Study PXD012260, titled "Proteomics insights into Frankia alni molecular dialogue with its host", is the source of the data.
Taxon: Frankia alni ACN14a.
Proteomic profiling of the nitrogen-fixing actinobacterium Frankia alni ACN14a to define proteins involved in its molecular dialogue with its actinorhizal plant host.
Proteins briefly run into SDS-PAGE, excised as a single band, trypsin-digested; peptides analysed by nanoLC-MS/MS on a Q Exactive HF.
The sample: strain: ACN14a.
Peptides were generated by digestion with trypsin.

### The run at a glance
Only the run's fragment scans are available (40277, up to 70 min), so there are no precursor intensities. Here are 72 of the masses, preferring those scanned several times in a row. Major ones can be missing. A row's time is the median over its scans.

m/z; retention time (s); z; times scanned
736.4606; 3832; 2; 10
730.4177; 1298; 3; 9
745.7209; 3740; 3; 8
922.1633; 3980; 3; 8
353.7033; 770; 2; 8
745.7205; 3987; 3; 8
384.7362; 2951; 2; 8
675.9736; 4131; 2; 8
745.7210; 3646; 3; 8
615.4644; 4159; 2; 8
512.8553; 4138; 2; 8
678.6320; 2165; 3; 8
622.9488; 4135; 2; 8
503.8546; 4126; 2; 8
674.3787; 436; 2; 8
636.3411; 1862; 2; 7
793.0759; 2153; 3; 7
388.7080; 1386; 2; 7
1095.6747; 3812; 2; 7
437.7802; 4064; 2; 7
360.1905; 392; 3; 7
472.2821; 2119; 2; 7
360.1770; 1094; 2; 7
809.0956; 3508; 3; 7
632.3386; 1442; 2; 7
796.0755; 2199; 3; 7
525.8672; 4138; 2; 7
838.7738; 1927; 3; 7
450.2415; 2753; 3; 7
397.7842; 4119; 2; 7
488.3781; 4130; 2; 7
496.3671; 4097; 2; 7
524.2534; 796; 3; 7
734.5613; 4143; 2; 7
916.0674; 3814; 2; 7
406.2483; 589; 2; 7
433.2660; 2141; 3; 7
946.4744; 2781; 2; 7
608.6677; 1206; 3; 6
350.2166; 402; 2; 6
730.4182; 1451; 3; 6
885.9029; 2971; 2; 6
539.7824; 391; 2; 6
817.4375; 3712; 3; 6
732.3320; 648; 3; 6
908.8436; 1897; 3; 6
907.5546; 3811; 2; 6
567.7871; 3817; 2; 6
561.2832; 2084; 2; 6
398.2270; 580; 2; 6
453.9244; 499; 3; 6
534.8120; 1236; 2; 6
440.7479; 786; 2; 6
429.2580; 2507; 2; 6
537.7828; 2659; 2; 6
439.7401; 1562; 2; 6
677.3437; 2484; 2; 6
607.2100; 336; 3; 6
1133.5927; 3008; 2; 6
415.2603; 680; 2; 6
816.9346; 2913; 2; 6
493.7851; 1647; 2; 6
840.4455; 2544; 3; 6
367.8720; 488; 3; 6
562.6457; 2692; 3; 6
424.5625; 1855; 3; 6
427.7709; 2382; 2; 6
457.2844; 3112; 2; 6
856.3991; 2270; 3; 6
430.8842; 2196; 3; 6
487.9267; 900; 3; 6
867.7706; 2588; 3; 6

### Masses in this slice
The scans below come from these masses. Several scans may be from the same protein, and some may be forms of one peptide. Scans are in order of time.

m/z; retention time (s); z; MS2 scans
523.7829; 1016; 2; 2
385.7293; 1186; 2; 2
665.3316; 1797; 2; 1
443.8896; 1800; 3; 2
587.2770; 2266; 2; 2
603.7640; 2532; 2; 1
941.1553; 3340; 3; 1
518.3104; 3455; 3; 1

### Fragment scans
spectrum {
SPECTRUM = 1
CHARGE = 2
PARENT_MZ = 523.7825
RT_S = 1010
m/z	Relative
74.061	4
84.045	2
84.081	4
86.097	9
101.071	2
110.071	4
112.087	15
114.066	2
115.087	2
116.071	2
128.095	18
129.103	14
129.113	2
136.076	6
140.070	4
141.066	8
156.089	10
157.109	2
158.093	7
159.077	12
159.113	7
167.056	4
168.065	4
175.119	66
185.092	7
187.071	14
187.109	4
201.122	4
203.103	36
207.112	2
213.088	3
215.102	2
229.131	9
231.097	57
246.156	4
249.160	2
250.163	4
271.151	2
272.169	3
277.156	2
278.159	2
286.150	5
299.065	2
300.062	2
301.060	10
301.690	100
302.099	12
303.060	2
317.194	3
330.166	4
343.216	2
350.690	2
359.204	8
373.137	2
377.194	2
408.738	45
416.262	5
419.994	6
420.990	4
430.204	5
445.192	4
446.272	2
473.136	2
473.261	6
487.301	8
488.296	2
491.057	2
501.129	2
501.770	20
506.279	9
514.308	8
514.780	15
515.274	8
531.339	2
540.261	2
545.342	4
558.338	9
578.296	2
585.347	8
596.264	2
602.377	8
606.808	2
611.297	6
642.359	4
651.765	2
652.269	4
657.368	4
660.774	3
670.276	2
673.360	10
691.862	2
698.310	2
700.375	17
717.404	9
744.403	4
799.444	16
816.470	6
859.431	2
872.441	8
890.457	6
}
Peak identities: 175.119 (y1), 531.339 (y4), 602.377 (y5), 301.690 (y5²⁺), 717.404 (y6), 359.204 (y6²⁺), 816.470 (y7), 408.738 (y7²⁺), 473.261 (y8²⁺), 231.097 (b2), 330.166 (b3), 445.192 (b4), 872.441 (b8), 157.109 (y1-H2O), 158.093 (y1-NH3), 514.308 (y4-NH3), 585.347 (y5-NH3), 700.375 (y6-NH3), 350.690 (y6-NH3²⁺), 799.444 (y7-NH3), 213.088 (b2-H2O), 74.061 (a1), 203.103 (a2), 514.780 (p-H2O²⁺), 515.274 (p-NH3²⁺), 141.066 (AS-H2O internal), 159.077 (AS internal), 187.071 (DA internal), 187.109 (VD-CO internal), 201.122 (SL internal), 215.102 (VD internal), 84.045 (imm(E-H2O)), 86.097 (imm(L/I)), 112.087 (imm(R-NH3)), 129.113 (imm(R))
Proposed sequence: TEVDASLRR
Certainty: secure
From: Aldo/keto reductase (FRAAL0602, Q0RT27)

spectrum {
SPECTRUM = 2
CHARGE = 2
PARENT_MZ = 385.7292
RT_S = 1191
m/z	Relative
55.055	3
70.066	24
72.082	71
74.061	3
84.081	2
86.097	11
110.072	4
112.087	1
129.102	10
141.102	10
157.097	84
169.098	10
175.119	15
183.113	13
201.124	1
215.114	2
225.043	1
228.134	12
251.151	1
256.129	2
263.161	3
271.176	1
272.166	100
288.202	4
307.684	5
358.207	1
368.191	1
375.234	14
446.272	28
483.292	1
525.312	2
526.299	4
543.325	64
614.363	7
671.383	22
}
Peak identities: 175.119 (y1), 288.202 (y2), 375.234 (y3), 446.272 (y4), 543.325 (y5), 272.166 (y5²⁺), 614.363 (y6), 307.684 (y6²⁺), 671.383 (y7), 157.097 (b2), 228.134 (b3), 271.176 (y2-NH3), 358.207 (y3-NH3), 525.312 (y5-H2O), 526.299 (y5-NH3), 263.161 (y5-H2O²⁺), 129.102 (a2), 141.102 (AP-CO internal), 169.098 (AP internal), 183.113 (SI-H2O internal), 201.124 (SI internal), 256.129 (PAS internal), 70.066 (imm(P)), 72.082 (imm(V)), 86.097 (imm(L/I)), 112.087 (imm(R-NH3))
Proposed sequence: VGAPASIR
Certainty: secure
From: Aldo/keto reductase (FRAAL0602, Q0RT27)

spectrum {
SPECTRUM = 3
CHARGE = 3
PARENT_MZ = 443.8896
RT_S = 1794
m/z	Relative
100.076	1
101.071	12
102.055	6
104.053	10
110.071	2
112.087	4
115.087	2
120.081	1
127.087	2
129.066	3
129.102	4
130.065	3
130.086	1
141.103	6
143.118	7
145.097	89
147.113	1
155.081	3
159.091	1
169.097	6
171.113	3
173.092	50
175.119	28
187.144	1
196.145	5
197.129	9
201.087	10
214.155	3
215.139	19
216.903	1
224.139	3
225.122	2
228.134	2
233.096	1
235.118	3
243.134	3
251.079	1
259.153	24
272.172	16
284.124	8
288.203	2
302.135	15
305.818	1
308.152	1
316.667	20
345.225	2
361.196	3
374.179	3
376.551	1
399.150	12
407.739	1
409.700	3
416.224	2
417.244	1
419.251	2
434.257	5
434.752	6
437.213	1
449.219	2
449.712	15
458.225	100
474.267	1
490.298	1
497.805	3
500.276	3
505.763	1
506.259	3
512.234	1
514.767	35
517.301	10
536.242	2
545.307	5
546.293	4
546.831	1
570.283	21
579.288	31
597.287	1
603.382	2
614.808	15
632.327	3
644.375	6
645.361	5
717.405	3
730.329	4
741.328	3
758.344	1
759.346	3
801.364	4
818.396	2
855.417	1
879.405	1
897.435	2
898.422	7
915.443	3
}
Peak identities: 175.119 (y1), 517.301 (y3), 259.153 (y3²⁺), 632.327 (y4), 316.667 (y4²⁺), 374.179 (y5²⁺), 818.396 (y6), 409.700 (y6²⁺), 915.443 (y7), 458.225 (y7²⁺), 514.767 (y8²⁺), 579.288 (y9²⁺), 614.808 (y10²⁺), 173.092 (b2), 302.135 (b3), 500.276 (y3-NH3), 308.152 (y4-NH3²⁺), 730.329 (y5-NH3), 801.364 (y6-NH3), 897.435 (y7-H2O), 898.422 (y7-NH3), 449.219 (y7-H2O²⁺), 449.712 (y7-NH3²⁺), 505.763 (y8-H2O²⁺), 506.259 (y8-NH3²⁺), 570.283 (y9-H2O²⁺), 155.081 (b2-H2O), 284.124 (b3-H2O), 145.097 (a2), 141.103 (PA-CO internal), 169.097 (PA internal), 201.087 (AE internal), 215.139 (EL-CO internal), 225.122 (EL-H2O internal), 243.134 (EL internal), 399.150 (PADD internal), 741.328 (PADDWR internal), 102.055 (imm(E)), 112.087 (imm(R-NH3)), 159.091 (imm(W))
Proposed sequence: TAELPADDWRR
Certainty: secure
From: Aldo/keto reductase (FRAAL0602, Q0RT27)

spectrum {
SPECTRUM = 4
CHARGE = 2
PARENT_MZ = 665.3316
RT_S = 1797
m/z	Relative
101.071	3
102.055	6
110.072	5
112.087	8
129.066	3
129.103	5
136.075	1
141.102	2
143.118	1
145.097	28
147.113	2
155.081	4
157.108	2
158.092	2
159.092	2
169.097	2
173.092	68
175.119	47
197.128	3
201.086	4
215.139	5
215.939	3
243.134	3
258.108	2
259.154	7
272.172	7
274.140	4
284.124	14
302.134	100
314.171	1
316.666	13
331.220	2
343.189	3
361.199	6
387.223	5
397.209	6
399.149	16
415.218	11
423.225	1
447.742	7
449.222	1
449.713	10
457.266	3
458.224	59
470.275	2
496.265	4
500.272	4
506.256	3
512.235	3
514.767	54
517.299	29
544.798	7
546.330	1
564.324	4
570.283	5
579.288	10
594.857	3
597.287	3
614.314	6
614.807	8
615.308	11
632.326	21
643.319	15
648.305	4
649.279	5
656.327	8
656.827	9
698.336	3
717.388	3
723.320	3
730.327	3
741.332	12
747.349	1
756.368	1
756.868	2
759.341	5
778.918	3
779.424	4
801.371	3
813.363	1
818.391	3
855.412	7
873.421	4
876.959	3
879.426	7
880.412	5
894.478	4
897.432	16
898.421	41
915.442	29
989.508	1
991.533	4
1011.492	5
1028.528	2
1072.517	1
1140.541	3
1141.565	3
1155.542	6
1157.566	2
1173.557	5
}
Same neutral mass as scan 3, at another charge and at about the same time. The peaks in common include that scan's y3, y4, y6, y7, y7²⁺, y8²⁺, y9²⁺ and y10²⁺.
Peak identities: 175.119 (y1), 331.220 (y2), 517.299 (y3), 632.326 (y4), 747.349 (y5), 818.391 (y6), 915.442 (y7), 458.224 (y7²⁺), 1028.528 (y8), 514.767 (y8²⁺), 1157.566 (y9), 579.288 (y9²⁺), 614.807 (y10²⁺), 173.092 (b2), 302.134 (b3), 415.218 (b4), 698.336 (b7), 813.363 (b8), 1155.542 (b10), 157.108 (y1-H2O), 158.092 (y1-NH3), 500.272 (y3-NH3), 614.314 (y4-H2O), 730.327 (y5-NH3), 801.371 (y6-NH3), 897.432 (y7-H2O), 898.421 (y7-NH3), 449.222 (y7-H2O²⁺), 449.713 (y7-NH3²⁺), 1011.492 (y8-NH3), 506.256 (y8-NH3²⁺), 1140.541 (y9-NH3), 570.283 (y9-H2O²⁺), 155.081 (b2-H2O), 284.124 (b3-H2O), 397.209 (b4-H2O), 145.097 (a2), 274.140 (a3), 387.223 (a4), 656.327 (p-H2O²⁺), 141.102 (PA-CO internal), 169.097 (PA internal), 201.086 (AE internal), 215.139 (EL-CO internal), 243.134 (EL internal), 314.171 (AEL internal), 343.189 (WR internal), 399.149 (PADD internal), 741.332 (PADDWR internal), 102.055 (imm(E)), 112.087 (imm(R-NH3)), 159.092 (imm(W)), 615.308 (y10²⁺ 13C), 656.827 (p-H2O²⁺ 13C)
Proposed sequence: TAELPADDWRR
Certainty: secure
From: Aldo/keto reductase (FRAAL0602, Q0RT27)

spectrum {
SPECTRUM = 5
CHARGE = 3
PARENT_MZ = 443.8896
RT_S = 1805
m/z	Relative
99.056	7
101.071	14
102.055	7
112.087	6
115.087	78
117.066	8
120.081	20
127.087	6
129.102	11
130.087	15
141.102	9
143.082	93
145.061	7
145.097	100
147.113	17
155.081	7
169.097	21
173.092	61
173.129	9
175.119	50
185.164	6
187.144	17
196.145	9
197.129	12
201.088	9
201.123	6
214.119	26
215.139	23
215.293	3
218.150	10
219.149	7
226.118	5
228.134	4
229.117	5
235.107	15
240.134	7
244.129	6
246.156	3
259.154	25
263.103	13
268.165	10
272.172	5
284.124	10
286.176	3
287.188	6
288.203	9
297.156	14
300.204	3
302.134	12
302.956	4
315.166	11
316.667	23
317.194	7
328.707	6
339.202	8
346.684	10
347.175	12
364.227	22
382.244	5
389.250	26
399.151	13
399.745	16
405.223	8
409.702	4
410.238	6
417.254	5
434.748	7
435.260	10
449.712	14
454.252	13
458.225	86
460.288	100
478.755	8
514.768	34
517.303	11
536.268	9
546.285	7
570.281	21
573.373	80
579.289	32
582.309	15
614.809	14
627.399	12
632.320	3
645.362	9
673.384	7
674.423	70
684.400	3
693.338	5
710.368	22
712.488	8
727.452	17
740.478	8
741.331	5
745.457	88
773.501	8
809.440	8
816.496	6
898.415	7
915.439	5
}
The same precursor as scan 3 and at about the same time. Shared peaks include that scan's y4, y4²⁺, y6²⁺, y7, y7²⁺, y8²⁺, y9²⁺ and y10²⁺.
Peak identities: 175.119 (y1), 517.303 (y3), 259.154 (y3²⁺), 632.320 (y4), 316.667 (y4²⁺), 409.702 (y6²⁺), 915.439 (y7), 458.225 (y7²⁺), 514.768 (y8²⁺), 579.289 (y9²⁺), 614.809 (y10²⁺), 173.092 (b2), 302.134 (b3), 898.415 (y7-NH3), 449.712 (y7-NH3²⁺), 570.281 (y9-H2O²⁺), 155.081 (b2-H2O), 284.124 (b3-H2O), 145.097 (a2), 399.151 (PADD internal), 741.331 (PADDWR internal), 102.055 (imm(E)), 112.087 (imm(R-NH3))
Proposed sequence: TAELPADDWRR
Certainty: secure
From: Aldo/keto reductase (FRAAL0602, Q0RT27)

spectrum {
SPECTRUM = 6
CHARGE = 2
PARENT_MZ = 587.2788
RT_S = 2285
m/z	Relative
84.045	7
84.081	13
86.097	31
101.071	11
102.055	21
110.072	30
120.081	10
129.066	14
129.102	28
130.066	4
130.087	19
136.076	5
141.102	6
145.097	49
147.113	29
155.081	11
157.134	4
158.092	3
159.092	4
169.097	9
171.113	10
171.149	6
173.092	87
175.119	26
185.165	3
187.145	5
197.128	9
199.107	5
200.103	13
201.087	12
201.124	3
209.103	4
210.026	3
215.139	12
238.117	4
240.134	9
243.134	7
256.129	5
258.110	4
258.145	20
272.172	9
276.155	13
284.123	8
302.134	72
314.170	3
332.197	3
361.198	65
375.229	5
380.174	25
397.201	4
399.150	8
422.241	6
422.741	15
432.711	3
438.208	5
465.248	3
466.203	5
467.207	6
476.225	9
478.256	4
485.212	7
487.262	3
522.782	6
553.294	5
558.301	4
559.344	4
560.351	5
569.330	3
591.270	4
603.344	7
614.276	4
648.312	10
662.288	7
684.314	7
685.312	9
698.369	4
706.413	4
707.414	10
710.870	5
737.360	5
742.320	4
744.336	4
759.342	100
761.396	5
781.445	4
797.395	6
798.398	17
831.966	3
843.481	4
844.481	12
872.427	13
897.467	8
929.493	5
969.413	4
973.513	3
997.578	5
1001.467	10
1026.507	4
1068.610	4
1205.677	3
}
Compared with scan 3, the neutral mass is about 156.10 Da lighter. Shared peaks include scan 3's b2, b3 and y1. Moved by the same mass, divided by the ion's charge: that scan's y3 to 361.198 (y2 here), y4 to 476.225 (y3 here), y6 to 662.288 (y5 here), y7 to 759.342 (y6 here), y7²⁺ to 380.174 (y6²⁺ here).
Peak identities: 175.119 (y1), 361.198 (y2), 476.225 (y3), 662.288 (y5), 759.342 (y6), 380.174 (y6²⁺), 872.427 (y7), 1001.467 (y8), 173.092 (b2), 302.134 (b3), 158.092 (y1-NH3), 742.320 (y6-NH3), 155.081 (b2-H2O), 284.123 (b3-H2O), 145.097 (a2), 141.102 (PA-CO internal), 169.097 (PA internal), 201.087 (AE internal), 215.139 (EL-CO internal), 243.134 (EL internal), 314.170 (AEL internal), 399.150 (PADD internal), 84.045 (imm(E-H2O)), 86.097 (imm(L/I)), 102.055 (imm(E)), 159.092 (imm(W))
Proposed sequence: TAELPADDWR
Certainty: secure
From: Aldo/keto reductase (FRAAL0602, Q0RT27)

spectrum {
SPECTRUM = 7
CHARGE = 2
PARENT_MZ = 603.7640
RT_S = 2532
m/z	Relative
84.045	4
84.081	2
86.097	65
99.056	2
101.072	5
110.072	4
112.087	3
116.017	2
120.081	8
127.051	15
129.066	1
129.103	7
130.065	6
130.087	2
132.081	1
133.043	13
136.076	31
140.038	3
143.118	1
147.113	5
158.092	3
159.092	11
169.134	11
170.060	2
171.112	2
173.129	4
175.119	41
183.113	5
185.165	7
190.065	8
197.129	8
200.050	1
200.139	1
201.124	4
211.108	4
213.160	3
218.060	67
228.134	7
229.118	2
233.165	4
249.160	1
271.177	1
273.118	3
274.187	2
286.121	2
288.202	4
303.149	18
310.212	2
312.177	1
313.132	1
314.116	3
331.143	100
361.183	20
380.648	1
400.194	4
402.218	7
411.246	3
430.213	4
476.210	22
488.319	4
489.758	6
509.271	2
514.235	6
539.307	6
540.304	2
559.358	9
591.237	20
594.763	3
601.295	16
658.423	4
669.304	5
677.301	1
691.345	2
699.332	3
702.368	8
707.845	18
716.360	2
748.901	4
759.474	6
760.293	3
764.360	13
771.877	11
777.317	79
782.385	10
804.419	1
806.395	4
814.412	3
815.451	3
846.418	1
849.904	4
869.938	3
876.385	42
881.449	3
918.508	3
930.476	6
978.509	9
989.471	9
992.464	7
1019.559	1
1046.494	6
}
Peak identities: 175.119 (y1), 361.183 (y3), 476.210 (y4), 591.237 (y5), 777.317 (y6), 876.385 (y7), 989.471 (y8), 1046.494 (y9), 218.060 (b2), 331.143 (b3), 430.213 (b4), 158.092 (y1-NH3), 273.118 (y2-NH3), 760.293 (y6-NH3), 380.648 (y6-NH3²⁺), 200.050 (b2-H2O), 313.132 (b3-H2O), 133.043 (a1), 190.065 (a2), 303.149 (a3), 402.218 (a4), 594.763 (p-H2O²⁺), 143.118 (GL-CO internal), 171.112 (GL internal), 185.165 (LV-CO internal), 213.160 (LV internal), 86.097 (imm(L/I)), 112.087 (imm(R-NH3)), 159.092 (imm(W))
Proposed sequence: C(+57.02)GLVWDDADR
Certainty: secure
From: Aldo/keto reductase (FRAAL0602, Q0RT27)
Probably co-isolated: INPVLC(+57.02)GSAFK (2+, m/z 603.32): 147.113 (y1), 228.134 (b2), 509.271 (y5), 669.304 (y6), 782.385 (y7), 978.509 (y9)

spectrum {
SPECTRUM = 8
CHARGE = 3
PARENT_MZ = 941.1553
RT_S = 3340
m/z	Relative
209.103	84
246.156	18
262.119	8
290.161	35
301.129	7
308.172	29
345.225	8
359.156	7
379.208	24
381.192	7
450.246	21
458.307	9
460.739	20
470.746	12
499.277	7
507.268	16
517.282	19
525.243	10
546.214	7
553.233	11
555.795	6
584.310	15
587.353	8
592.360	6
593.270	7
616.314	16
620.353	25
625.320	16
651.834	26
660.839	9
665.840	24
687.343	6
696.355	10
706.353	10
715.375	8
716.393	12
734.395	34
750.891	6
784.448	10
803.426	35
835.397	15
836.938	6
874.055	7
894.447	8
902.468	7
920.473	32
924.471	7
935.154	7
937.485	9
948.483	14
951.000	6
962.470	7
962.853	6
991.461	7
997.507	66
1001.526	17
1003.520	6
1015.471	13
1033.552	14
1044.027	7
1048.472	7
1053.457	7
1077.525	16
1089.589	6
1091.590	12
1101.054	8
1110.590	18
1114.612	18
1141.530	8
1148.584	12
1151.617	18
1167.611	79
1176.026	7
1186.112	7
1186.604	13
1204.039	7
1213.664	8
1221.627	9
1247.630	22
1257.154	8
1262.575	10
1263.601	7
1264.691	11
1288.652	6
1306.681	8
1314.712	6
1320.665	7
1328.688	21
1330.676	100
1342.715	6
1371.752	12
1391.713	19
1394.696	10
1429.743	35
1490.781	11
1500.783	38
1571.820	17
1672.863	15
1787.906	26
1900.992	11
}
Peak identities: 246.156 (y2), 345.225 (y3), 458.307 (y4), 587.353 (y5), 716.393 (y6), 803.426 (y7), 470.746 (y8²⁺), 997.507 (y9), 1110.590 (y10), 555.795 (y10²⁺), 1167.611 (y11), 584.310 (y11²⁺), 1330.676 (y12), 665.840 (y12²⁺), 1429.743 (y13), 715.375 (y13²⁺), 1500.783 (y14), 750.891 (y14²⁺), 1571.820 (y15), 1672.863 (y16), 836.938 (y16²⁺), 1787.906 (y17), 894.447 (y17²⁺), 1900.992 (y18), 951.000 (y18²⁺), 1044.027 (y19²⁺), 1101.054 (y20²⁺), 1186.112 (y22²⁺), 1221.627 (y23²⁺), 1257.154 (y24²⁺), 1306.681 (y25²⁺), 209.103 (b2), 308.172 (b3), 379.208 (b4), 450.246 (b5), 507.268 (b6), 620.353 (b7), 734.395 (b8), 920.473 (b9), 460.739 (b9²⁺), 1033.552 (b10), 517.282 (b10²⁺), 1148.584 (b11), 625.320 (b12²⁺), 1320.665 (b13), 660.839 (b13²⁺), 1391.713 (b14), 696.355 (b14²⁺), 1490.781 (b15), 290.161 (b3-H2O), 902.468 (b9-H2O), 616.314 (b12-H2O²⁺), 651.834 (b13-H2O²⁺), 592.360 (a7), 301.129 (NW internal), 359.156 (DTAA internal), 1186.604 (y22²⁺ 13C)
Proposed sequence: HAVAAGINWIDTAAVYGLGHSEELVAR at M+1
Certainty: secure
From: Aldo/keto reductase (FRAAL0602, Q0RT27)

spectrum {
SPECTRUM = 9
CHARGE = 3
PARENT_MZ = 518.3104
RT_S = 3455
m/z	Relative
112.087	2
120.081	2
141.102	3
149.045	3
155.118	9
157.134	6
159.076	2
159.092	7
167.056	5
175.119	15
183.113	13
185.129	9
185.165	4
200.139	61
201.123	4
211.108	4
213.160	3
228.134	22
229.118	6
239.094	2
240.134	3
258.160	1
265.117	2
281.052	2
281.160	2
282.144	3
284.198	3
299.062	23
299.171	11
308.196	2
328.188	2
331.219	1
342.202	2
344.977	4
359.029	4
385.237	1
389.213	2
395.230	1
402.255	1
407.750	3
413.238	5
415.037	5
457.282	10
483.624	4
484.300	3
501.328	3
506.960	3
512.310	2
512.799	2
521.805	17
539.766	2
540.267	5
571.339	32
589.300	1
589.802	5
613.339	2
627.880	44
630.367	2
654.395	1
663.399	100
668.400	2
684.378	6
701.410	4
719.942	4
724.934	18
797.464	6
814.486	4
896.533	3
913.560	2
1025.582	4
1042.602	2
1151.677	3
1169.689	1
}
Peak identities: 175.119 (y1), 331.219 (y2), 402.255 (y3), 501.328 (y4), 630.367 (y5), 701.410 (y6), 814.486 (y7), 407.750 (y7²⁺), 913.560 (y8), 457.282 (y8²⁺), 1042.602 (y9), 521.805 (y9²⁺), 571.339 (y10²⁺), 627.880 (y11²⁺), 663.399 (y12²⁺), 719.942 (y13²⁺), 228.134 (b2), 299.171 (b3), 1151.677 (b11), 484.300 (y4-NH3), 613.339 (y5-NH3), 684.378 (y6-NH3), 342.202 (y6-H2O²⁺), 797.464 (y7-NH3), 896.533 (y8-NH3), 1025.582 (y9-NH3), 512.799 (y9-H2O²⁺), 654.395 (y12-H2O²⁺), 211.108 (b2-NH3), 281.160 (b3-H2O), 282.144 (b3-NH3), 395.230 (b4-NH3), 200.139 (a2), 512.310 (p-H2O³⁺), 157.134 (LA-CO internal), 185.129 (LA internal), 185.165 (LV-CO internal), 201.123 (VE-CO internal), 213.160 (LV internal), 229.118 (VE internal), 284.198 (ALV internal), 328.188 (VEV internal), 413.238 (ALVE internal), 112.087 (imm(R-NH3))
Proposed sequence: NLALVEVLAEVARR
Certainty: secure
From: Aldo/keto reductase (FRAAL0602, Q0RT27)

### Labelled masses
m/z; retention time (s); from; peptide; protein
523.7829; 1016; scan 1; TEVDASLRR; Aldo/keto reductase (Q0RT27)
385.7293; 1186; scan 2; VGAPASIR; Aldo/keto reductase (Q0RT27)
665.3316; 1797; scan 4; TAELPADDWRR; Aldo/keto reductase (Q0RT27)
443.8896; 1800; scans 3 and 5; TAELPADDWRR; Aldo/keto reductase (Q0RT27)
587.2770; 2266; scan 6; TAELPADDWR; Aldo/keto reductase (Q0RT27)
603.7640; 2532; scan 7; C(+57.02)GLVWDDADR; Aldo/keto reductase (Q0RT27)
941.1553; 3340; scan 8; HAVAAGINWIDTAAVYGLGHSEELVAR at M+1; Aldo/keto reductase (Q0RT27)
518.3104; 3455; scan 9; NLALVEVLAEVARR; Aldo/keto reductase (Q0RT27)

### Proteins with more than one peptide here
- Scans 1, 2, 3, 4, 5, 6, 7, 8 and 9: 7 peptides of Aldo/keto reductase (FRAAL0602, Q0RT27). These scans cover residues 36-62, 79-88, 95-111, 219-229 and 242-255 of its 326 residues.